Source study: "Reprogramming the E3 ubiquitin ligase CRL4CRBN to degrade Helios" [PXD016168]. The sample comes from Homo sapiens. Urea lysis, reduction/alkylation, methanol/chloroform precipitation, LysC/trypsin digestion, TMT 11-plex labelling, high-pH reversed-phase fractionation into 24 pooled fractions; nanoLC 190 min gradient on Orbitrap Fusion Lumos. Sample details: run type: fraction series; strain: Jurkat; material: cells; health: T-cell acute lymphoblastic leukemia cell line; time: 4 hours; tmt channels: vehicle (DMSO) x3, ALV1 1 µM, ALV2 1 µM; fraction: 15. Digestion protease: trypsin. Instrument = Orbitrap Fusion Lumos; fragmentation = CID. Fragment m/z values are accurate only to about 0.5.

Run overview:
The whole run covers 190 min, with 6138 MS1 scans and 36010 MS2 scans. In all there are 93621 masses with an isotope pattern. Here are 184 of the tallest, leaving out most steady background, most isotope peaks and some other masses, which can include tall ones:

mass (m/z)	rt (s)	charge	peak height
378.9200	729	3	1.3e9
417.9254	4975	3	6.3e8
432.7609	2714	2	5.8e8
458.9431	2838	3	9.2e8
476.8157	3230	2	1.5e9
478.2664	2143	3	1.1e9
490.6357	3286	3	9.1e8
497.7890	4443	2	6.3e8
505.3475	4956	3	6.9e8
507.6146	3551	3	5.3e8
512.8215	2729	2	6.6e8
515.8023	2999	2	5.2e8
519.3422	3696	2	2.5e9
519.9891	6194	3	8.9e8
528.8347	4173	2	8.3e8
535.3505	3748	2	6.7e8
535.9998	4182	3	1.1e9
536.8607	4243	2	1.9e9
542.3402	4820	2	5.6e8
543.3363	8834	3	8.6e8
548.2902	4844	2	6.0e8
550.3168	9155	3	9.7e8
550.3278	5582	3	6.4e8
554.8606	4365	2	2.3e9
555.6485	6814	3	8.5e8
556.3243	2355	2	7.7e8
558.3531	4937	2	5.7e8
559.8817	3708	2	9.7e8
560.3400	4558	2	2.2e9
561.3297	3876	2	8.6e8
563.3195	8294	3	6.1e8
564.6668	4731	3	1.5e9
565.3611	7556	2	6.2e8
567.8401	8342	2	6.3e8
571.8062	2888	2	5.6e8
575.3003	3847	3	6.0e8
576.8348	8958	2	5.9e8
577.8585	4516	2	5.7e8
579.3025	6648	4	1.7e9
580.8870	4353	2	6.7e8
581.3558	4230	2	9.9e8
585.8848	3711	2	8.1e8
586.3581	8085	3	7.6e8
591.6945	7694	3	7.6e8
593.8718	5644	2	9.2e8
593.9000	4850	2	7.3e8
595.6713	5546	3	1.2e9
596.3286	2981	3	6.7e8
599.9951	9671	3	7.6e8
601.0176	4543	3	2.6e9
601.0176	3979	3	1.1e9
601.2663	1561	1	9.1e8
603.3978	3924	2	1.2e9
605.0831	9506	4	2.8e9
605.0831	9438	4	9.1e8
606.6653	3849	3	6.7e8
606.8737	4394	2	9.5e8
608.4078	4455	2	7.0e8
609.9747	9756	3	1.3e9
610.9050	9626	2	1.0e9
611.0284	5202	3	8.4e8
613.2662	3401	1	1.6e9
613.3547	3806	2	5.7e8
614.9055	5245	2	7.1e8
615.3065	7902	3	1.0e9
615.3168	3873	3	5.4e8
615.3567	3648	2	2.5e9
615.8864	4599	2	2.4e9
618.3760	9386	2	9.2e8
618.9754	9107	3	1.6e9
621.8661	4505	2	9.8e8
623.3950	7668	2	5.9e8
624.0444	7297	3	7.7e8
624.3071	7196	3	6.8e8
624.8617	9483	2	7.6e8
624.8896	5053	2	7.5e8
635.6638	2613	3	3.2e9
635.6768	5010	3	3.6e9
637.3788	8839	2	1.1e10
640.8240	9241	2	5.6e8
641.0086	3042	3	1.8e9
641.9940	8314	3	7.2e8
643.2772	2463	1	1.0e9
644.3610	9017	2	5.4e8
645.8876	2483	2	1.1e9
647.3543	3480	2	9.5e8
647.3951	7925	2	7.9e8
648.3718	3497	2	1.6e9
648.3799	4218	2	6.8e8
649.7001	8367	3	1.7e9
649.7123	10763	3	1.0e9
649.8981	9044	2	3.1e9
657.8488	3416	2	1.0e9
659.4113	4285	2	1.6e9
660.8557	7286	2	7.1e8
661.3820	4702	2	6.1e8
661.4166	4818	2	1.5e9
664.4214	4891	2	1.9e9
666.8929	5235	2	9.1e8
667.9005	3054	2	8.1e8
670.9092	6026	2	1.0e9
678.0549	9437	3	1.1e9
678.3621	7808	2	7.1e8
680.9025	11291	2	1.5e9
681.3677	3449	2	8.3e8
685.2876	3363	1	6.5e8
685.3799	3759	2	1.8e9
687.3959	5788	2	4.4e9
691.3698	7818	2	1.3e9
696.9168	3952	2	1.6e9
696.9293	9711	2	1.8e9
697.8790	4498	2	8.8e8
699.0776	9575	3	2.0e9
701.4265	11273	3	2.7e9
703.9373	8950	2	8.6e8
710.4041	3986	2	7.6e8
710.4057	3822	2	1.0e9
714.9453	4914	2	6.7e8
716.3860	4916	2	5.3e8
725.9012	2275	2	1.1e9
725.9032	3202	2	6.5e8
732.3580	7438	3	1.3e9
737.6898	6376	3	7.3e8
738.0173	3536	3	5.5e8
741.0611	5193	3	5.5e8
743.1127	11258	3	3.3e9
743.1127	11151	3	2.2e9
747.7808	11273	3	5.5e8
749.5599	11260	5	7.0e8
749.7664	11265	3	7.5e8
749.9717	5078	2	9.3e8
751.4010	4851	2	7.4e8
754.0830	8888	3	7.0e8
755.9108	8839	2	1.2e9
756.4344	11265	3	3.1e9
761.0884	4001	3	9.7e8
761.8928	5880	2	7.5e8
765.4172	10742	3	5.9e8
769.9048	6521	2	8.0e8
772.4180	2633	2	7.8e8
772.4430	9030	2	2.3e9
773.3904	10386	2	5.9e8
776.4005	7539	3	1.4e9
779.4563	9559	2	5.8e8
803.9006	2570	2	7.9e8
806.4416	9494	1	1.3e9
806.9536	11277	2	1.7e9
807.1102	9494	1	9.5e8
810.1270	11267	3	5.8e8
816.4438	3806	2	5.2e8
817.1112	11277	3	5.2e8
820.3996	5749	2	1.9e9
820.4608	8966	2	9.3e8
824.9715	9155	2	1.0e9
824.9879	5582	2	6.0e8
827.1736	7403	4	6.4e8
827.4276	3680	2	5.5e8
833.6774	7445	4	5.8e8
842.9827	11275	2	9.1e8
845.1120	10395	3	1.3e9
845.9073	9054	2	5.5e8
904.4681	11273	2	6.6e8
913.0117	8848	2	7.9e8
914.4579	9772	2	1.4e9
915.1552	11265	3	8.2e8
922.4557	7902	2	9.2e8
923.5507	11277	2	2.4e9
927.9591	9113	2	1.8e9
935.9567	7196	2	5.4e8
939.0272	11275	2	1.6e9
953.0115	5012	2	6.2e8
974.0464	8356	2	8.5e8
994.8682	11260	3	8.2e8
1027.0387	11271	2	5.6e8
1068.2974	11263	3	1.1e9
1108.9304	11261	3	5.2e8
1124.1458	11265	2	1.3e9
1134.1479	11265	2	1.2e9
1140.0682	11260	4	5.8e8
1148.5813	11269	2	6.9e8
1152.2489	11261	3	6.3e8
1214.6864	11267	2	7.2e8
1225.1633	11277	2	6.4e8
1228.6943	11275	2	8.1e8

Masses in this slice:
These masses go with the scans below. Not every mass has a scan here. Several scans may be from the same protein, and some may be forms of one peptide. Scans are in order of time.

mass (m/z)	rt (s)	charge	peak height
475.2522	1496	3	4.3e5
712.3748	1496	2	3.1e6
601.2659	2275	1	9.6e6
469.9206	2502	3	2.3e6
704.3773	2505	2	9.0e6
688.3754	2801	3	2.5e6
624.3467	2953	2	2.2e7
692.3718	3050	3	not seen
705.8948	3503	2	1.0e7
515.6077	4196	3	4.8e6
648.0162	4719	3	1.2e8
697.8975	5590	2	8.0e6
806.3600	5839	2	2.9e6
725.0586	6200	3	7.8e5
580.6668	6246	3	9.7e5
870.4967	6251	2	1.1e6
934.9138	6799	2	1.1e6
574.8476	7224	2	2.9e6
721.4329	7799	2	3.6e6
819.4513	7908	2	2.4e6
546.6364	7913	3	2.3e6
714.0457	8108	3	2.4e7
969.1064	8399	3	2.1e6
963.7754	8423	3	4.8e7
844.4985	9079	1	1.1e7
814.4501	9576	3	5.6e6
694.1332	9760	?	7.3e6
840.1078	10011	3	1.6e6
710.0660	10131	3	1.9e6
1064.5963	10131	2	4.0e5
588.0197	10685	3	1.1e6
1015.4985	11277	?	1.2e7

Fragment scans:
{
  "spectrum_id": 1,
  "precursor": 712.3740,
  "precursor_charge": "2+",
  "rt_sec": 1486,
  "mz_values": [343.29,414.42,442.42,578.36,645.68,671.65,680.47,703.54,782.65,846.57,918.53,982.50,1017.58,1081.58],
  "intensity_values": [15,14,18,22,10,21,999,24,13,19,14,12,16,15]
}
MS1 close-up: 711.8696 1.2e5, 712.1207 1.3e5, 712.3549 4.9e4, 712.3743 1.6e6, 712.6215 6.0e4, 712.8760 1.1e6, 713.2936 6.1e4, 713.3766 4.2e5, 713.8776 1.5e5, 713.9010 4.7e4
Possible identities: {"[TMT6plex]-LVM[Oxidation]AGETTNSR": "probable, 90%"}
Annotated peaks: 578.36 y5; 343.29 b1; 442.42 b2; 846.57 b6; 414.42 a2; 703.54 parent-H2O²⁺

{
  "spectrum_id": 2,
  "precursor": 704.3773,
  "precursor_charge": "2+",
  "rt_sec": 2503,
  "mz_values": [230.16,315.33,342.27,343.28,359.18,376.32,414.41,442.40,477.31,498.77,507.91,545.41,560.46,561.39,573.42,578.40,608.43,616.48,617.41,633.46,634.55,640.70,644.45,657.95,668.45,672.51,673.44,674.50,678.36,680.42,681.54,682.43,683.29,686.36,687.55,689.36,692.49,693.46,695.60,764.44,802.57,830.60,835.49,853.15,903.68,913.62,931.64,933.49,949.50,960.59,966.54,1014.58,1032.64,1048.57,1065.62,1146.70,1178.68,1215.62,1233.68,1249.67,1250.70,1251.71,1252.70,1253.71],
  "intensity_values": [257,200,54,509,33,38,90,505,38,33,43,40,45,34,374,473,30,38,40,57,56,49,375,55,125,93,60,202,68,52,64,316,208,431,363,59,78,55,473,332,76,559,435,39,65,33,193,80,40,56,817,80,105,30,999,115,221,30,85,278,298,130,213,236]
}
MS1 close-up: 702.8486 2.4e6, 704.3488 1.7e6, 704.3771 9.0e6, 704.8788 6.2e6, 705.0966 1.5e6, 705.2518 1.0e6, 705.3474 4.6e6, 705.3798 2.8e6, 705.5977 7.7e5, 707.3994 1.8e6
Against scan 1, the neutral mass is about 15.99 Da lighter. Shared peaks include that scan's b1, b2 and y5. Shifted by that mass: scan 1's b6 to 830.60.
Possible identities: {"[TMT6plex]-LVMAGETTNSR": "confident, 99%"}
Annotated peaks: 376.32 y3; 477.31 y4; 578.40 y5; 764.44 y7; 835.49 y8; 966.54 y9; 1065.62 y10; 343.28 b1; 442.40 b2; 573.42 b3; 644.45 b4; 830.60 b6; 931.64 b7; 1032.64 b8; 1146.70 b9; 1233.68 b10; 359.18 y3-NH3; 560.46 y5-H2O; 689.36 y6-H2O; 949.50 y9-NH3; 1048.57 y10-NH3; 913.62 b7-H2O; 1014.58 b8-H2O; 1215.62 b10-H2O; 315.33 a1; 414.41 a2; 545.41 a3; 616.48 a4; 802.57 a6; 903.68 a7; 695.60 parent-H2O²⁺

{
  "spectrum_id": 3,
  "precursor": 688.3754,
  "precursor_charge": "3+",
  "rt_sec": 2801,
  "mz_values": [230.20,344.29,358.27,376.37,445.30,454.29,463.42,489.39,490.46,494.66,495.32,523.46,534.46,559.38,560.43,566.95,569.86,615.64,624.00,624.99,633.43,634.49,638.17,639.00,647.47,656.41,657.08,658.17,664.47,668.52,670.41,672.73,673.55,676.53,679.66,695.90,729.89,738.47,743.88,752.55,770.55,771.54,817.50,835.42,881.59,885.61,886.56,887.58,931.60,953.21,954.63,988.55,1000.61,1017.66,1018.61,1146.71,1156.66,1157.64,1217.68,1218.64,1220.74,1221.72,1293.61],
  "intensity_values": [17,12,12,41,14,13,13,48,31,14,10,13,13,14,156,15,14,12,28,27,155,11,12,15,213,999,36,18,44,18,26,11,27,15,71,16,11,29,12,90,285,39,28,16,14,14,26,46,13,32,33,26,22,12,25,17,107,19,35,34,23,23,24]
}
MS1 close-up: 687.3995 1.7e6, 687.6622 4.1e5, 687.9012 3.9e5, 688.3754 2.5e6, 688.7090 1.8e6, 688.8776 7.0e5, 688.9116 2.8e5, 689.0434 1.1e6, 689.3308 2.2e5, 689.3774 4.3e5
Possible identities: {"[TMT6plex]-LQC[Carbamidomethyl]GENGPAHPLPSK[TMT6plex]": "confident, 99%"}
Annotated peaks: 376.37 y1; 560.43 y3; 673.55 y4; 770.55 y5; 624.00 y10²⁺; 817.50 b5; 988.55 b7; 1156.66 b9; 1293.61 b10; 647.47 b10²⁺; 656.41 y4-NH3; 670.41 b4-H2O; 752.55 b12²⁺ or y5-H2O; 771.54 y5 iso1; 1157.64 b9 iso1

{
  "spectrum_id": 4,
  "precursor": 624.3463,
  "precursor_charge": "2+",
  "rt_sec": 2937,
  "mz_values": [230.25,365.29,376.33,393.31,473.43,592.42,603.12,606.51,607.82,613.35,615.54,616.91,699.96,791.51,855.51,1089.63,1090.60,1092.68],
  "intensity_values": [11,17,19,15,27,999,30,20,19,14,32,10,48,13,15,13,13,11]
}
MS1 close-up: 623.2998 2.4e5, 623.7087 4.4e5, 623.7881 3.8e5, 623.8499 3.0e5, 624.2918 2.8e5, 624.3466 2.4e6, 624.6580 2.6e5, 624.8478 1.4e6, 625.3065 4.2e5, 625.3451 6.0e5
Possible identities: {"[TMT6plex]-YM[Oxidation]GGFAK[TMT6plex]": "probable, 90%"}
Annotated peaks: 376.33 y1; 393.31 b1; 365.29 a1; 615.54 parent-H2O²⁺

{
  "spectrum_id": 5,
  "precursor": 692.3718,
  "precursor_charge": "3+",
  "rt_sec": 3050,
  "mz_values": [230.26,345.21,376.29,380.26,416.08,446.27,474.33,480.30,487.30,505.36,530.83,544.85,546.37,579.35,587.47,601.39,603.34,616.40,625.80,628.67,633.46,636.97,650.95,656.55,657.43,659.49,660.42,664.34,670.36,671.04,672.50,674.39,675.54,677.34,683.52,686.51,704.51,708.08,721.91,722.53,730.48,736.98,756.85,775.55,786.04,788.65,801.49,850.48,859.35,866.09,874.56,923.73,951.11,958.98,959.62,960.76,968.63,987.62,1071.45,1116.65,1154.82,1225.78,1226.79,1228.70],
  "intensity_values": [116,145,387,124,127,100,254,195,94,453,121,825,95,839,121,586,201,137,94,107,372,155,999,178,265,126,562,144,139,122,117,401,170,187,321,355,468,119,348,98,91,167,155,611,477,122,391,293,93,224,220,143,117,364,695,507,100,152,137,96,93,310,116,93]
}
Possible identities: {"[TMT6plex]-DEERAEEIVAAQEK[TMT6plex]": "confident, 99%"}
Annotated peaks: 376.29 y1; 505.36 y2; 633.46 y3; 704.51 y4; 775.55 y5; 874.56 y6; 987.62 y7; 1116.65 y8; 736.98 y11²⁺; 801.49 y12²⁺; 866.09 y13²⁺; 345.21 b1; 474.33 b2; 603.34 b3; 380.26 b4²⁺; 416.08 b5²⁺; 959.62 b6; 480.30 b6²⁺; 544.85 b7²⁺; 601.39 b8²⁺; 650.95 b9²⁺; 721.91 b11²⁺; 786.04 b12²⁺; 850.48 b13²⁺; 616.40 y3-NH3; 1228.70 y9-NH3; 446.27 a2; 960.76 b6 iso1

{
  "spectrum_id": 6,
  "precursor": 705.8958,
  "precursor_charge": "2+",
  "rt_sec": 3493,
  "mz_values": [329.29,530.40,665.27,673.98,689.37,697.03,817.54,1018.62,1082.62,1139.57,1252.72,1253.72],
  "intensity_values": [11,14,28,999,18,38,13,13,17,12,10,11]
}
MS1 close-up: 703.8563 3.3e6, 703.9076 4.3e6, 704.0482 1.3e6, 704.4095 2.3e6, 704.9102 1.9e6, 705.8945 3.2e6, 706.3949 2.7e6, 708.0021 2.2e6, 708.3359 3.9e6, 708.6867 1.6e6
Possible identities: {"[TMT6plex]-VSNWTAM[Oxidation]K[TMT6plex]": "probable, 90%"}
Annotated peaks: 329.29 b1; 530.40 b3; 817.54 b5; 1018.62 b7-NH3; 697.03 parent-H2O²⁺

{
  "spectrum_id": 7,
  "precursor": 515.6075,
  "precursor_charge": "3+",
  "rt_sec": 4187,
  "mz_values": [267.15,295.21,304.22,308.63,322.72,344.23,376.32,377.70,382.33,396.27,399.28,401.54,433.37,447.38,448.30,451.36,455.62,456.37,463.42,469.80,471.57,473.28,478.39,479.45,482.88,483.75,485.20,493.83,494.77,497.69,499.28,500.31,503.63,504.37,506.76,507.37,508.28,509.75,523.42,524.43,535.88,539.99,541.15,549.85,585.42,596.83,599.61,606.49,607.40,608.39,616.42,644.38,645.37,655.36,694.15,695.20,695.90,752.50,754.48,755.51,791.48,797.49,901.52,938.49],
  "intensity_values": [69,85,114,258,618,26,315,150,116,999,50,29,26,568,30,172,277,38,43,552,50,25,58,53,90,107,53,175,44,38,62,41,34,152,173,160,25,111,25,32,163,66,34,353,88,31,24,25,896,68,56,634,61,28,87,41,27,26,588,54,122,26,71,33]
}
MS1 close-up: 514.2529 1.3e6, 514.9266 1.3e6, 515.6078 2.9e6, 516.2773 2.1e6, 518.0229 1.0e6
Possible identities: {"[TMT6plex]-NYHFFC[Carbamidomethyl]AK[TMT6plex]": "confident, 99%"}
Annotated peaks: 376.32 y1; 447.38 y2; 607.40 y3; 304.22 y3²⁺; 754.48 y4; 377.70 y4²⁺; 901.52 y5; 451.36 y5²⁺; 344.23 b1; 507.37 b2; 644.38 b3; 322.72 b3²⁺; 791.48 b4; 396.27 b4²⁺; 938.49 b5; 469.80 b5²⁺; 549.85 b6²⁺; 585.42 b7²⁺; 616.42 a3; 509.75 parent-H2O³⁺; 448.30 y2 iso1; 508.28 b2 iso1; 608.39 y3 iso1; 645.37 b3 iso1; 755.51 y4 iso1

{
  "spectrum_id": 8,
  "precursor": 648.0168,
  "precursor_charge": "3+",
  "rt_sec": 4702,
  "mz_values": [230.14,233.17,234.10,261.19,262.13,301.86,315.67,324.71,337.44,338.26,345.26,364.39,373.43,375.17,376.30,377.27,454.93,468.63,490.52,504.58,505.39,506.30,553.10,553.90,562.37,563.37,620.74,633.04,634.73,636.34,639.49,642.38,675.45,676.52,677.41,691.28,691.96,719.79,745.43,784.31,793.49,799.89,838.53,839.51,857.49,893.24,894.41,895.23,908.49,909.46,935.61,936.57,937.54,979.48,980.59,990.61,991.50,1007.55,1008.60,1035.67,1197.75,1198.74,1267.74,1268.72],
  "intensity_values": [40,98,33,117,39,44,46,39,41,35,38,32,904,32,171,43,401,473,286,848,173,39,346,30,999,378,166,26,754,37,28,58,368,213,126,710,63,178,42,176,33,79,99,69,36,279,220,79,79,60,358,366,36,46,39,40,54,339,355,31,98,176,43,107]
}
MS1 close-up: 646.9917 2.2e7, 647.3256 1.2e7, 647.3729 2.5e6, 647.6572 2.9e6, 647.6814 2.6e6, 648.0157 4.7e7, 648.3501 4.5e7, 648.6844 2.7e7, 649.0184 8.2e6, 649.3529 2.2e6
Possible identities: {"[TMT6plex]-M[Oxidation]QGEK[TMT6plex]GM[Oxidation]QGEK[TMT6plex]": "confident, 99%"}
Annotated peaks: 376.30 y1; 562.37 y3; 553.10 b6²⁺; 784.31 b10²⁺; 719.79 y9²⁺ or b9²⁺; 563.37 y3 iso1

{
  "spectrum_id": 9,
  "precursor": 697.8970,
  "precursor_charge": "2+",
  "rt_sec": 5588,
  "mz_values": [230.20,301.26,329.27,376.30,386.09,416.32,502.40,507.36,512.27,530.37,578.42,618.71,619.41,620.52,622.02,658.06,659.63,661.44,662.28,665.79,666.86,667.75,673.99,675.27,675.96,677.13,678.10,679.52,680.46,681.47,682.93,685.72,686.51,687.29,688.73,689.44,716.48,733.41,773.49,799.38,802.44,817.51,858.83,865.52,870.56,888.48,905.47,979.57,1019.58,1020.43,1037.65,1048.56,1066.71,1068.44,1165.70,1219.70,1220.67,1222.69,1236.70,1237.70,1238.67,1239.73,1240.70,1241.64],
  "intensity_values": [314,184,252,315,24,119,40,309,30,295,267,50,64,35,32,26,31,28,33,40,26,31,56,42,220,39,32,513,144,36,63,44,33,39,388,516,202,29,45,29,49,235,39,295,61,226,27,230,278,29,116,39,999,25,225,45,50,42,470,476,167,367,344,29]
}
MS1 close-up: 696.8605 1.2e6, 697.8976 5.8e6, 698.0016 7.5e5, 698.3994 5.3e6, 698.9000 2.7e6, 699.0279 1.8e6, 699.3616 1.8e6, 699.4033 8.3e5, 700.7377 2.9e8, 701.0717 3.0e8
Relative to scan 6, this peptide measures about 16.00 Da lighter. Shared peaks include that scan's b1, b3 and b5.
Possible identities: {"[TMT6plex]-VSNWTAMK[TMT6plex]": "confident, 99%"}
Annotated peaks: 376.30 y1; 507.36 y2; 578.42 y3; 679.52 y4; 865.52 y5; 979.57 y6; 1066.71 y7; 329.27 b1; 416.32 b2; 530.37 b3; 716.48 b4; 817.51 b5; 888.48 b6; 1019.58 b7; 661.44 y4-H2O; 1048.56 y7-H2O; 512.27 b3-H2O; 870.56 b6-H2O; 301.26 a1; 502.40 a3; 688.73 parent-H2O²⁺; 680.46 y4 iso1; 1020.43 b7 iso1

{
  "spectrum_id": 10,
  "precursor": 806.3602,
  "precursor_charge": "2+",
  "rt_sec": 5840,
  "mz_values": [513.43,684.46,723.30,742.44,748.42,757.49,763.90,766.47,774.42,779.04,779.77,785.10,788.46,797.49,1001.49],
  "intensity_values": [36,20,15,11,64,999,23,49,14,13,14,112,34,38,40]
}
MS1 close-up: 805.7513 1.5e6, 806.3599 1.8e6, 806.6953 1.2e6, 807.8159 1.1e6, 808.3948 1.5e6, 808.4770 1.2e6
Possible identities: {"[TMT6plex]-TLS[Phospho]GMESYC[Carbamidomethyl]VR": "possible, 40%", "[TMT6plex]-T[Phospho]LSGMESYC[Carbamidomethyl]VR": "unlikely, 10%", "anything else": "possible, 50%"}
Annotated peaks (first sequence): 1001.49 y8; 513.43 b3-H3PO4; 757.49 parent-H3PO4²⁺; 797.49 parent-H2O²⁺

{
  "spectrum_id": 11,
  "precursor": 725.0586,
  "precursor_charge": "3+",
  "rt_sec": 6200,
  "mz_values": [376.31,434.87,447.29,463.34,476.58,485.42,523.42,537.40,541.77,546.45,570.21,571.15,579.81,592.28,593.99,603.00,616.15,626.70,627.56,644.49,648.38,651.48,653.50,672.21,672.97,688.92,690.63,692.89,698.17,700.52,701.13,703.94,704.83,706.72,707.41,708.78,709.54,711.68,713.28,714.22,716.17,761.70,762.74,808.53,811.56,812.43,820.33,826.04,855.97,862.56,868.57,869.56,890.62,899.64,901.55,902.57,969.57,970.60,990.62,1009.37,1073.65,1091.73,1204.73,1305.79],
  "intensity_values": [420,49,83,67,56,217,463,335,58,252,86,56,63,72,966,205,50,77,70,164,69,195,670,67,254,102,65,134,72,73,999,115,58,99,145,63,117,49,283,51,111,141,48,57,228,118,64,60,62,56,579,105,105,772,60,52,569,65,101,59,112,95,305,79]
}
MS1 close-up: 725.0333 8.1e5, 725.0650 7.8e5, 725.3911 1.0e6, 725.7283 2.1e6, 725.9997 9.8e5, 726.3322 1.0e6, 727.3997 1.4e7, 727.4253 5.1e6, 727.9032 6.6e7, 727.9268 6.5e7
Possible identities: {"[TMT6plex]-TITSETQTITGC[Carbamidomethyl]QFK[TMT6plex]": "confident, 99%"}
Annotated peaks: 376.31 y1; 523.42 y2; 651.48 y3; 811.56 y4; 868.57 y5; 434.87 y5²⁺; 969.57 y6; 485.42 y6²⁺; 541.77 y7²⁺; 862.56 b6; 990.62 b7; 1091.73 b8; 546.45 b8²⁺; 1204.73 b9; 603.00 b9²⁺; 1305.79 b10; 653.50 b10²⁺; 826.04 b13²⁺; 899.64 b14²⁺; 1073.65 b8-H2O; 537.40 b8-H2O²⁺; 593.99 b9-H2O²⁺; 644.49 b10-H2O²⁺; 672.97 b11-H2O²⁺; 890.62 b14-H2O²⁺; 812.43 y4 iso1; 869.56 y5 iso1; 970.60 y6 iso1

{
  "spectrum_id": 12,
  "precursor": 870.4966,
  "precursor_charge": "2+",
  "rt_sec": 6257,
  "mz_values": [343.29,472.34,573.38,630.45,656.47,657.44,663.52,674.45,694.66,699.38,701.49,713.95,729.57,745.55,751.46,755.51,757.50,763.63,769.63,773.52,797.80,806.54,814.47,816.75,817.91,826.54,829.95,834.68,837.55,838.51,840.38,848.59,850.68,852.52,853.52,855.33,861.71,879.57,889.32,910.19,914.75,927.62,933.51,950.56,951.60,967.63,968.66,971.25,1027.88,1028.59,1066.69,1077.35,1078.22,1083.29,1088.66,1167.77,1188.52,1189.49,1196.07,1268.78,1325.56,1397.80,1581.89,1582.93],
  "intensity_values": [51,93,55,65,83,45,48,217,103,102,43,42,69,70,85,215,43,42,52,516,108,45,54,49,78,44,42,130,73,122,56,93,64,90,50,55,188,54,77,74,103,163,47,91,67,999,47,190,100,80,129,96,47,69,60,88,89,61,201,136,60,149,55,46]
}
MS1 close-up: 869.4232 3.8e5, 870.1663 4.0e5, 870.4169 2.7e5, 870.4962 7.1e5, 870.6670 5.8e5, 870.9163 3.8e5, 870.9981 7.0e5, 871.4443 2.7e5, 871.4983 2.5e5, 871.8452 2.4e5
Possible identities: {"[TMT6plex]-IETTVPPSGLNLNR": "probable, 90%"}
Annotated peaks: 967.63 y9; 1066.69 y10; 1167.77 y11; 1268.78 y12; 1397.80 y13; 699.38 y13²⁺; 343.29 b1; 472.34 b2; 573.38 b3; 674.45 b4; 950.56 y9-NH3; 656.47 b4-H2O; 745.55 a5; 755.51 b5-H2O or y7-H2O; 773.52 y7 or b5; 852.52 b6-H2O or y8-H2O; 861.71 parent-H2O²⁺; 951.60 y9-NH3 iso1; 968.66 y9 iso1

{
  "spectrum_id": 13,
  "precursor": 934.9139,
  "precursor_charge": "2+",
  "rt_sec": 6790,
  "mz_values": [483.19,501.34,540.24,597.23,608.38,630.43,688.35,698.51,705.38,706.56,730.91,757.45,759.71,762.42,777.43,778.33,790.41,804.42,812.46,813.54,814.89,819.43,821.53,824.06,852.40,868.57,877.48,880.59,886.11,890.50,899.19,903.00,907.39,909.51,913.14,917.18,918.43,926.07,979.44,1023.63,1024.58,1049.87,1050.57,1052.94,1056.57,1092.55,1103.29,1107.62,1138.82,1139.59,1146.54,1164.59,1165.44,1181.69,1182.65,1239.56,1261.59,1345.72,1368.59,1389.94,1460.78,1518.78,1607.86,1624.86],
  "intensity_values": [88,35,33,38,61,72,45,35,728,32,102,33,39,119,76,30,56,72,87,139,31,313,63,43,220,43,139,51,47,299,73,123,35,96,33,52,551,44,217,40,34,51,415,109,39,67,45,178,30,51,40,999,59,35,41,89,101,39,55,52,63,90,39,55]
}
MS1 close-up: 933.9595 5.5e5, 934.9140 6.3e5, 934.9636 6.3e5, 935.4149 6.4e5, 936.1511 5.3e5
Possible identities: {"[TMT6plex]-GDVEM[Oxidation]LC[Carbamidomethyl]GGPPC[Carbamidomethyl]QGF": "confident, 99%"}
Annotated peaks: 608.38 y5; 705.38 y6; 762.42 y7; 819.43 y8; 979.44 y9; 1092.55 y10; 1239.56 y11; 1368.59 y12; 501.34 b3; 630.43 b4; 777.43 b5; 890.50 b6; 1050.57 b7; 1107.62 b8; 1164.59 b9; 1261.59 b10; 1518.78 b12; 688.35 y6-NH3; 1146.54 b9-H2O; 926.07 parent-H2O²⁺; 706.56 y6 iso1; 778.33 b5 iso1; 1165.44 b9 iso1

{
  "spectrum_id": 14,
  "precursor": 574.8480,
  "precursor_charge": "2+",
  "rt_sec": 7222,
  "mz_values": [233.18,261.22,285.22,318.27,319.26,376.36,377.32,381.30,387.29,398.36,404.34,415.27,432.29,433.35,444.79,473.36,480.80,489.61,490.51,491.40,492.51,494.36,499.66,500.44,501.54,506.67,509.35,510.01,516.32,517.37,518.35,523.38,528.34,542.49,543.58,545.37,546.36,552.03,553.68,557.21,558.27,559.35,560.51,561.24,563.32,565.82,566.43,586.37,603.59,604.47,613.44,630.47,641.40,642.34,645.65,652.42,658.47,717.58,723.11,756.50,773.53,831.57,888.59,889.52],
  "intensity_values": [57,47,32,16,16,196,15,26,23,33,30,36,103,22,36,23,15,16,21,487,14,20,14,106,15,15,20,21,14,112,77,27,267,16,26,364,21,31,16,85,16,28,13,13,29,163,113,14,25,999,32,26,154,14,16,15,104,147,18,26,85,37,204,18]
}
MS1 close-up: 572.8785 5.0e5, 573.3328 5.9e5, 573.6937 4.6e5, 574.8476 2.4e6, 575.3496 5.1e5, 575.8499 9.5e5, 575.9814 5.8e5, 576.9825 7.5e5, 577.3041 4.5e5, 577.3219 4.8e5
Possible identities: {"LFGNILDK[TMT6plex]": "confident, 99%"}
Annotated peaks: 376.36 y1; 491.40 y2; 604.47 y3; 717.58 y4; 831.57 y5; 888.59 y6; 444.79 y6²⁺; 261.22 b2; 432.29 b4; 545.37 b5; 658.47 b6; 773.53 b7; 473.36 y2-H2O; 415.27 b4-NH3; 528.34 b5-NH3; 641.40 b6-NH3; 756.50 b7-NH3; 233.18 a2; 404.34 a4; 517.37 a5; 630.47 a6; 565.82 parent-H2O²⁺; 377.32 y1 iso1; 433.35 b4 iso1; 492.51 y2 iso1; 546.36 b5 iso1; 642.34 b6-NH3 iso1; 889.52 y6 iso1

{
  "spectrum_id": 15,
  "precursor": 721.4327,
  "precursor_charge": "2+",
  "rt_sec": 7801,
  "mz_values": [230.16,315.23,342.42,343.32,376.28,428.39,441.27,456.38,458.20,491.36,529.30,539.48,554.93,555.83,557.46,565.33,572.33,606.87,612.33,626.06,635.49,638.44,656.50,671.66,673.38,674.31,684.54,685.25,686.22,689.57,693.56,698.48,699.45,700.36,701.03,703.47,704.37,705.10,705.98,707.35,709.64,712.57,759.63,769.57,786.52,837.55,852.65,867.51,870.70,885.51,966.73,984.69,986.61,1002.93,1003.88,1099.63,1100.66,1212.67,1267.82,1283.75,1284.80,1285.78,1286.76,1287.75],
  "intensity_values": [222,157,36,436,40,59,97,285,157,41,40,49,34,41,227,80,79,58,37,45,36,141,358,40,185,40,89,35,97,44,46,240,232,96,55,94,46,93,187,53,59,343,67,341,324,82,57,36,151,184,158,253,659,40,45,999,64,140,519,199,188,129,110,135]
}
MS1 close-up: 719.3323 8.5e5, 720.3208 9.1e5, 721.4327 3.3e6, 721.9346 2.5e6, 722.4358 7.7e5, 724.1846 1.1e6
Possible identities: {"[TMT6plex]-IITVLTNPADR": "confident, 99%"}
Annotated peaks: 458.20 y4; 572.33 y5; 673.38 y6; 786.52 y7; 885.51 y8; 986.61 y9; 1099.63 y10; 343.32 b1; 456.38 b2; 557.46 b3; 656.50 b4; 769.57 b5; 870.70 b6; 984.69 b7; 1267.82 b10; 441.27 y4-NH3; 867.51 y8-H2O; 539.48 b3-H2O; 638.44 b4-H2O; 852.65 b6-H2O; 966.73 b7-H2O; 315.23 a1; 428.39 a2; 529.30 a3; 712.57 parent-H2O²⁺; 674.31 y6 iso1; 1100.66 y10 iso1

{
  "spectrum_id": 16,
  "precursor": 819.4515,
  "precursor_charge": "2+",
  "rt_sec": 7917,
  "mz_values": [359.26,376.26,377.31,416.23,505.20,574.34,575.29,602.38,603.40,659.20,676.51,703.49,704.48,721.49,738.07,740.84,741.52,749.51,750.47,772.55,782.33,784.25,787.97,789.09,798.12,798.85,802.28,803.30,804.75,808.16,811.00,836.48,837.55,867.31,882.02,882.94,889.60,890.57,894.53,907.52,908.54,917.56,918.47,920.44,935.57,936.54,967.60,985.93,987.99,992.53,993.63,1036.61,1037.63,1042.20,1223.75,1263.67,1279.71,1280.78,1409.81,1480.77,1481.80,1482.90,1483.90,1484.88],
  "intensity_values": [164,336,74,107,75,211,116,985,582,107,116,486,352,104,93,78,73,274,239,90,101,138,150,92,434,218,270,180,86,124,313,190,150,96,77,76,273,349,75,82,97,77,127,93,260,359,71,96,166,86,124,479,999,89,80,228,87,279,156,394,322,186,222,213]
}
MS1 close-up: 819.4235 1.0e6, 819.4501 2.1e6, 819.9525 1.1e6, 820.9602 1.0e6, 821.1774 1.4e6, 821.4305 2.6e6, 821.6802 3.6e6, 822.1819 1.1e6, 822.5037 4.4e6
Possible identities: {"[TMT6plex]-EGWFSVTPEK[TMT6plex]": "confident, 99%"}
Annotated peaks: 376.26 y1; 505.20 y2; 703.49 y4; 889.60 y6; 1036.61 y7; 1279.71 y9; 359.26 b1; 416.23 b2; 749.51 b4; 836.48 b5; 935.57 b6; 917.56 b6-H2O; 574.34 a3; 721.49 a4; 907.52 a6; 602.38 b3 or y3; 377.31 y1 iso1

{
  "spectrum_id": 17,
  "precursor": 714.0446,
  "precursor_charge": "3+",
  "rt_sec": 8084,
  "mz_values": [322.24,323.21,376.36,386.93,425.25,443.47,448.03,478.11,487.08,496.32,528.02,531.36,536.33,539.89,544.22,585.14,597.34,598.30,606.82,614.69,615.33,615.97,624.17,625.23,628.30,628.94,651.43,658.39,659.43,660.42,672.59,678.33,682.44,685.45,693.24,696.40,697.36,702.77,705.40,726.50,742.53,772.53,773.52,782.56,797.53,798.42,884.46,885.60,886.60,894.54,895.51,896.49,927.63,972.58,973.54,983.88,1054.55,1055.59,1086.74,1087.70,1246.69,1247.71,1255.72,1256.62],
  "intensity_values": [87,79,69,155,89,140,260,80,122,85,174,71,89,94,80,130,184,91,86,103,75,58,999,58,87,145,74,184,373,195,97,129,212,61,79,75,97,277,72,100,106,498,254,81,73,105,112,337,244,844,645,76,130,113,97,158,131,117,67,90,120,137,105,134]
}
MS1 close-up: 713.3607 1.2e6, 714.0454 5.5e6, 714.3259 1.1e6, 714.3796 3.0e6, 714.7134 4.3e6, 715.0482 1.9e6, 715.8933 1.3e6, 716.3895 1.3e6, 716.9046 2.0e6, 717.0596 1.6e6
Possible identities: {"[TMT6plex]-GMLQLLSNC[Carbamidomethyl]PAETAHLR": "confident, 99%"}
Annotated peaks: 425.25 y3; 496.32 y4; 597.34 y5; 726.50 y6; 797.53 y7; 894.54 y8; 448.03 y8²⁺; 1054.55 y9; 528.02 y9²⁺; 585.14 y10²⁺; 1255.72 y11; 628.30 y11²⁺; 927.63 y16²⁺; 531.36 b3; 659.43 b4; 885.60 b6; 972.58 b7; 1086.74 b8; 1246.69 b9; 624.17 b9²⁺; 672.59 b10²⁺; 983.88 b16²⁺; 772.53 b5 or b12²⁺; 598.30 y5 iso1; 660.42 b4 iso1; 886.60 b6 iso1

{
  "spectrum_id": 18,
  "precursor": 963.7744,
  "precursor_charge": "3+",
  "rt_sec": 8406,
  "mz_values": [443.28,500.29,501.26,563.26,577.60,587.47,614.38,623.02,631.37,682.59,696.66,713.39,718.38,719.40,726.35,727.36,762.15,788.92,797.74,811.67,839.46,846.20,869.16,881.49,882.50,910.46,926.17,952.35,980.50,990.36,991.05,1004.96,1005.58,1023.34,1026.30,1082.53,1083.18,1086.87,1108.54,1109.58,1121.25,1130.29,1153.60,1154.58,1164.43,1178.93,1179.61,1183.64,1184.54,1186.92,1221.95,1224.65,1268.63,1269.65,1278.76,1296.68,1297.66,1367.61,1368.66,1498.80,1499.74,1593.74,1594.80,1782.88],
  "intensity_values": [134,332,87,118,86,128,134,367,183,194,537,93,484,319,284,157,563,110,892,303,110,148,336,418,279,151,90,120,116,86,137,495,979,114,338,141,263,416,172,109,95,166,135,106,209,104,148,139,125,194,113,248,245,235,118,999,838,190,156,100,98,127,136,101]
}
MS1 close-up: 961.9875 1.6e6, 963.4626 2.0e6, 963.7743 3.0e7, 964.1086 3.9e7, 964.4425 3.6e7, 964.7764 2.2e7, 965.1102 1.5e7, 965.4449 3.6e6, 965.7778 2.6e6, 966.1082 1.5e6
Possible identities: {"[TMT6plex]-C[Carbamidomethyl]TVEYGEDLPEC[Carbamidomethyl]VQVYSMGGPNR": "confident, 98%"}
Annotated peaks: 443.28 y4; 500.29 y5; 631.37 y6; 718.38 y7; 881.49 y8; 980.50 y9; 1108.54 y10; 1367.61 y12; 1593.74 y14; 797.74 y14²⁺; 1183.64 b8; 1296.68 b9; 762.15 b11²⁺; 1086.87 b16²⁺; 1130.29 b17²⁺; 614.38 y6-NH3; 1121.25 b17-H2O²⁺; 1268.63 a9; 501.26 y5 iso1; 1109.58 y10 iso1; 1184.54 b8 iso1; 1297.66 b9 iso1; 1368.66 y12 iso1; 1594.80 y14 iso1

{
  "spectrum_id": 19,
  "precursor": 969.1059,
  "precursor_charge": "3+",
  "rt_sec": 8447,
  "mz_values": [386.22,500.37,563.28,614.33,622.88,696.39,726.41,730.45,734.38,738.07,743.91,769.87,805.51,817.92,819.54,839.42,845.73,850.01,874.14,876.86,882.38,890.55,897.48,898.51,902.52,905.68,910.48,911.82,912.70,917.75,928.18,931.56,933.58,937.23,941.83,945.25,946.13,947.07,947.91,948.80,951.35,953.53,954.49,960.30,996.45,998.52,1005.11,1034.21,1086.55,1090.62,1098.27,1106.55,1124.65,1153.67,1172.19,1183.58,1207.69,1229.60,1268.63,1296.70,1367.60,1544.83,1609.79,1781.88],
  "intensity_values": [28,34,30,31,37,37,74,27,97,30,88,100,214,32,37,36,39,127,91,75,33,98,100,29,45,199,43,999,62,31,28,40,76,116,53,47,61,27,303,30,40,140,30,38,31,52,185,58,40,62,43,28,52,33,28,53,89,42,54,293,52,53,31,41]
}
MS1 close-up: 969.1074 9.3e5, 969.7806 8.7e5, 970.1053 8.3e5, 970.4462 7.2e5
Relative to scan 18, the neutral mass is about 15.99 Da heavier. Recurring here: that scan's b8, b9, b16²⁺ and y5. Moved by the same mass: that scan's y7 to 734.38, y8 to 897.48, y9 to 996.45, y10 to 1124.65, y14 to 1609.79.
Possible identities: {"[TMT6plex]-C[Carbamidomethyl]TVEYGEDLPEC[Carbamidomethyl]VQVYSM[Oxidation]GGPNR": "probable, 90%"}
Annotated peaks: 386.22 y3; 500.37 y5; 734.38 y7; 897.48 y8; 996.45 y9; 1124.65 y10; 1609.79 y14; 805.51 y14²⁺; 1183.58 b8; 1296.70 b9; 1781.88 b13; 1005.11 b15²⁺; 1086.55 b16²⁺; 1106.55 y10-H2O; 898.51 y8 iso1

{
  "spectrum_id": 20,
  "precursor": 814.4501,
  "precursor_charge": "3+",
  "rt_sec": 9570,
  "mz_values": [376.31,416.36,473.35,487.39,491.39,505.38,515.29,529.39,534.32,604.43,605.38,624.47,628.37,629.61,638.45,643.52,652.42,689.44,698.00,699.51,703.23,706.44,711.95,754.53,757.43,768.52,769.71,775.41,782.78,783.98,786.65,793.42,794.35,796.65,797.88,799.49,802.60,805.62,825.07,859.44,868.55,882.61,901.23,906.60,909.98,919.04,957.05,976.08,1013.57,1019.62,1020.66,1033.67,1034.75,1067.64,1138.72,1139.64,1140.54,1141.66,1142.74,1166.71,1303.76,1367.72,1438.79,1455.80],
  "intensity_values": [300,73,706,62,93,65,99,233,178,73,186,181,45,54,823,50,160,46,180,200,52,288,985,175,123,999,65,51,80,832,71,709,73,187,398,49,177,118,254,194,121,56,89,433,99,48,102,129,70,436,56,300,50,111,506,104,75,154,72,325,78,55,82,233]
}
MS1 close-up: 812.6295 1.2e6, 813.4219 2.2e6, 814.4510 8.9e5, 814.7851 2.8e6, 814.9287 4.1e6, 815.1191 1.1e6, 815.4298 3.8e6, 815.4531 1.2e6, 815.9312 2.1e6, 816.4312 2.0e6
Possible identities: {"[TMT6plex]-WLPQQNAAHFLLSTNDK[TMT6plex]": "confident, 99%"}
Annotated peaks: 376.31 y1; 491.39 y2; 605.38 y3; 706.44 y4; 793.42 y5; 906.60 y6; 1019.62 y7; 1166.71 y8; 1303.76 y9; 652.42 y9²⁺; 957.05 y15²⁺; 1013.57 y16²⁺; 416.36 b1; 529.39 b2; 754.53 b4; 882.61 b5; 1067.64 b7; 534.32 b7²⁺; 1138.72 b8; 638.45 b9²⁺; 711.95 b10²⁺; 768.52 b11²⁺; 825.07 b12²⁺; 868.55 b13²⁺; 919.04 b14²⁺; 976.08 b15²⁺; 1033.67 b16²⁺; 473.35 y2-H2O; 689.44 y4-NH3; 775.41 y5-H2O; 643.52 y9-H2O²⁺; 629.61 b9-H2O²⁺; 859.44 b13-H2O²⁺; 909.98 b14-H2O²⁺; 794.35 y5 iso1; 1020.66 y7 iso1; 1139.64 b8 iso1

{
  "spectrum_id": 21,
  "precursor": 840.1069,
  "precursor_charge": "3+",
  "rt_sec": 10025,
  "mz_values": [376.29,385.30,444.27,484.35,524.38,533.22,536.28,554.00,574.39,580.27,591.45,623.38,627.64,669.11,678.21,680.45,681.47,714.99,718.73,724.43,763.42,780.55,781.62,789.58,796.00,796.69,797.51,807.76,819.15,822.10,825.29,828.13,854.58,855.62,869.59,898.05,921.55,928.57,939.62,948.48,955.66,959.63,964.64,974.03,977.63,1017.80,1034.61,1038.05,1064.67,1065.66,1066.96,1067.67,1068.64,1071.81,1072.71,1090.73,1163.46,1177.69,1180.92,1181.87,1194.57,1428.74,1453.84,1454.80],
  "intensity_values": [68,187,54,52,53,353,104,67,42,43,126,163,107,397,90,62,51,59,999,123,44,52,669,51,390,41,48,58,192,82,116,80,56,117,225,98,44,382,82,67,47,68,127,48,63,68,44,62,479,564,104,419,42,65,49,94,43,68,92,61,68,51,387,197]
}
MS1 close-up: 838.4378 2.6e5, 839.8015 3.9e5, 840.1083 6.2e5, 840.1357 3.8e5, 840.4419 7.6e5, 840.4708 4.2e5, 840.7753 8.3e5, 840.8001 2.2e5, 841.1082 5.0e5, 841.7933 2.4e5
Possible identities: {"[TMT6plex]-TIFPTSTISFEHFGTSC[Carbamidomethyl]K[TMT6plex]": "confident, 99%"}
Annotated peaks: 376.29 y1; 536.28 y2; 623.38 y3; 724.43 y4; 781.62 y5; 928.57 y6; 1065.66 y7; 533.22 y7²⁺; 1194.57 y8; 1428.74 y10; 714.99 y10²⁺; 822.10 y12²⁺; 964.64 y15²⁺; 1038.05 y16²⁺; 444.27 b2; 591.45 b3; 789.58 b5; 977.63 b7; 1090.73 b8; 1177.69 b9; 1453.84 b11; 796.00 b12²⁺; 869.59 b13²⁺; 898.05 b14²⁺; 948.48 b15²⁺; 763.42 y5-H2O; 955.66 y15-H2O²⁺; 959.63 b7-H2O; 718.73 b11-H2O²⁺; 939.62 b15-H2O²⁺; 1454.80 b11 iso1

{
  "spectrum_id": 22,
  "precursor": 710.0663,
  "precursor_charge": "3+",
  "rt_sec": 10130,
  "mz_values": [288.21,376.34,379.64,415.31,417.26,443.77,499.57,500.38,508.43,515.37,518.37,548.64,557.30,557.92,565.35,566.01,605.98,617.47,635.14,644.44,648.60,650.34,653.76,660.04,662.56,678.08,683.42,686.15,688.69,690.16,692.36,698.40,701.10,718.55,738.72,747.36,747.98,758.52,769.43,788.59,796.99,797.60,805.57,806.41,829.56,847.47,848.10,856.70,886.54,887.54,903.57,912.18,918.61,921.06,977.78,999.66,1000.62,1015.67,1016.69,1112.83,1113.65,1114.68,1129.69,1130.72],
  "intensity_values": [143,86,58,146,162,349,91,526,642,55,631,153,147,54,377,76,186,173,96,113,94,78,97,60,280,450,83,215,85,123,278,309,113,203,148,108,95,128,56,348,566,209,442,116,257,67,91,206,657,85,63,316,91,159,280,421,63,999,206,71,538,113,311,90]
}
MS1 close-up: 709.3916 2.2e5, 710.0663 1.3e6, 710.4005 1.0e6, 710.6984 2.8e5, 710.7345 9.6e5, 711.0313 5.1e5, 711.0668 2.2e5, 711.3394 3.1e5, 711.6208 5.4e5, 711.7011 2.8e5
Possible identities: {"[TMT6plex]-TLAENAGLNPISTVTELR": "confident, 99%"}
Annotated peaks: 288.21 y2; 417.26 y3; 518.37 y4; 617.47 y5; 718.55 y6; 805.57 y7; 918.61 y8; 1015.67 y9; 508.43 y9²⁺; 1129.69 y10; 565.35 y10²⁺; 650.34 y12²⁺; 686.15 y13²⁺; 515.37 b3; 644.44 b4; 758.52 b5; 829.56 b6; 886.54 b7; 999.66 b8; 1113.65 b9; 557.30 b9²⁺; 605.98 b10²⁺; 662.56 b11²⁺; 856.70 b15²⁺; 921.06 b16²⁺; 977.78 b17²⁺; 796.99 b14-H2O²⁺; 847.47 b15-H2O²⁺; 912.18 b16-H2O²⁺; 806.41 y7 iso1; 887.54 b7 iso1; 1000.62 b8 iso1; 1016.69 y9 iso1; 1114.68 b9 iso1; 1130.72 y10 iso1

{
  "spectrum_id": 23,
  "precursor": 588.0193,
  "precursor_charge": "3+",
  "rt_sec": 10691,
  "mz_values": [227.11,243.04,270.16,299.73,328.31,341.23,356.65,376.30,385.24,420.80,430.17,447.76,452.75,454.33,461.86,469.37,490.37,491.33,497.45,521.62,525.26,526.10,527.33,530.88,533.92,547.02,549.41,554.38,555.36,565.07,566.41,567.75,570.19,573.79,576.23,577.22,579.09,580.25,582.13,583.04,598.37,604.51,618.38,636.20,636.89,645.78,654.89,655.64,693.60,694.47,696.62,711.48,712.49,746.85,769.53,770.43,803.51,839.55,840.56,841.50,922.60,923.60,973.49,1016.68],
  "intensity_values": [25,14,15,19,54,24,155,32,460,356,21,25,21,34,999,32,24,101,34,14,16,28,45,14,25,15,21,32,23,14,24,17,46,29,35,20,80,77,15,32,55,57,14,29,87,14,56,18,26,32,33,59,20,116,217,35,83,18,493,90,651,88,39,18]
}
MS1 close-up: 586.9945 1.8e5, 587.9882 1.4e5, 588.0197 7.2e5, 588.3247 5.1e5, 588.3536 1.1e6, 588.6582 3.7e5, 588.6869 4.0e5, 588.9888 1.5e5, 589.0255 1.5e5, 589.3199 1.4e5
Possible identities: no confident match

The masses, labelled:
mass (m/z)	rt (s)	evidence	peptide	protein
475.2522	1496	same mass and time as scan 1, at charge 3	[TMT6plex]-LVM[Oxidation]AGETTNSR	DNMT1
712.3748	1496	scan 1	[TMT6plex]-LVM[Oxidation]AGETTNSR	DNMT1
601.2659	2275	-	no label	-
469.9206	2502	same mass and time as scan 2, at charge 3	[TMT6plex]-LVMAGETTNSR	DNMT1
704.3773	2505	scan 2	[TMT6plex]-LVMAGETTNSR	DNMT1
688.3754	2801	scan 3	[TMT6plex]-LQC[Carbamidomethyl]GENGPAHPLPSK[TMT6plex]	TANC1
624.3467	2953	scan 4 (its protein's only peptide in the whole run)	[TMT6plex]-YM[Oxidation]GGFAK[TMT6plex]	NDUFB3 (rests on one peptide)
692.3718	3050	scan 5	[TMT6plex]-DEERAEEIVAAQEK[TMT6plex]	TRRAP
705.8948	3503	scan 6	[TMT6plex]-VSNWTAM[Oxidation]K[TMT6plex]	TRRAP
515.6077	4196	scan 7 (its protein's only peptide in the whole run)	[TMT6plex]-NYHFFC[Carbamidomethyl]AK[TMT6plex]	PHF11 (rests on one peptide)
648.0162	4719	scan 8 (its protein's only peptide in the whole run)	[TMT6plex]-M[Oxidation]QGEK[TMT6plex]GM[Oxidation]QGEK[TMT6plex]	ALPK3 (rests on one peptide)
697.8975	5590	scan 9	[TMT6plex]-VSNWTAMK[TMT6plex]	TRRAP
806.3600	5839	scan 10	[TMT6plex]-TLS[Phospho]GMESYC[Carbamidomethyl]VR (only a guess)	CCT4, if the peptide is right
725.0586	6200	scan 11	[TMT6plex]-TITSETQTITGC[Carbamidomethyl]QFK[TMT6plex]	ZFP64
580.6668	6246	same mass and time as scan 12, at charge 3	[TMT6plex]-IETTVPPSGLNLNR	DNMT1
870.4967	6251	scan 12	[TMT6plex]-IETTVPPSGLNLNR	DNMT1
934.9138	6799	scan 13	[TMT6plex]-GDVEM[Oxidation]LC[Carbamidomethyl]GGPPC[Carbamidomethyl]QGF	DNMT1
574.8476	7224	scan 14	LFGNILDK[TMT6plex]	DNMT1
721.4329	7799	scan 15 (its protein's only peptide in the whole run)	[TMT6plex]-IITVLTNPADR	NDST2 (rests on one peptide)
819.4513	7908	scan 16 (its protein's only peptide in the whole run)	[TMT6plex]-EGWFSVTPEK[TMT6plex]	TGS1 (rests on one peptide)
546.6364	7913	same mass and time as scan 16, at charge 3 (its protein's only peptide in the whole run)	[TMT6plex]-EGWFSVTPEK[TMT6plex]	TGS1 (rests on one peptide)
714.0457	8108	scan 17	[TMT6plex]-GMLQLLSNC[Carbamidomethyl]PAETAHLR	TRRAP
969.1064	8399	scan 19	[TMT6plex]-C[Carbamidomethyl]TVEYGEDLPEC[Carbamidomethyl]VQVYSM[Oxidation]GGPNR	DNMT1
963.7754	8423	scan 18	[TMT6plex]-C[Carbamidomethyl]TVEYGEDLPEC[Carbamidomethyl]VQVYSMGGPNR	DNMT1
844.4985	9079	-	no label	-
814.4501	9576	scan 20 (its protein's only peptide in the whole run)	[TMT6plex]-WLPQQNAAHFLLSTNDK[TMT6plex]	PPP2R2D (rests on one peptide)
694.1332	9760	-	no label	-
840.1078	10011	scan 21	[TMT6plex]-TIFPTSTISFEHFGTSC[Carbamidomethyl]K[TMT6plex]	SCAF11
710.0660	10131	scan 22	[TMT6plex]-TLAENAGLNPISTVTELR	CCT4
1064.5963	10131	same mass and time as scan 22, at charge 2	[TMT6plex]-TLAENAGLNPISTVTELR	CCT4
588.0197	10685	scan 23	no label	-
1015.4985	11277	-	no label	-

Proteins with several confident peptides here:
- Scans 1, 2, 12, 13, 14, 18 and 19: 5 peptides of DNA (cytosine-5)-methyltransferase 1 (DNMT1, P26358). These scans cover residues 531-544, 1060-1082, 1197-1207, 1215-1229 and 1565-1572 of its 1616 residues.
- Scans 5, 6, 9 and 17: 3 peptides of Transformation/transcription domain-associated protein (TRRAP, Q9Y4A5). These scans cover residues 312-328, 1223-1236 and 2859-2866 of its 3859 residues.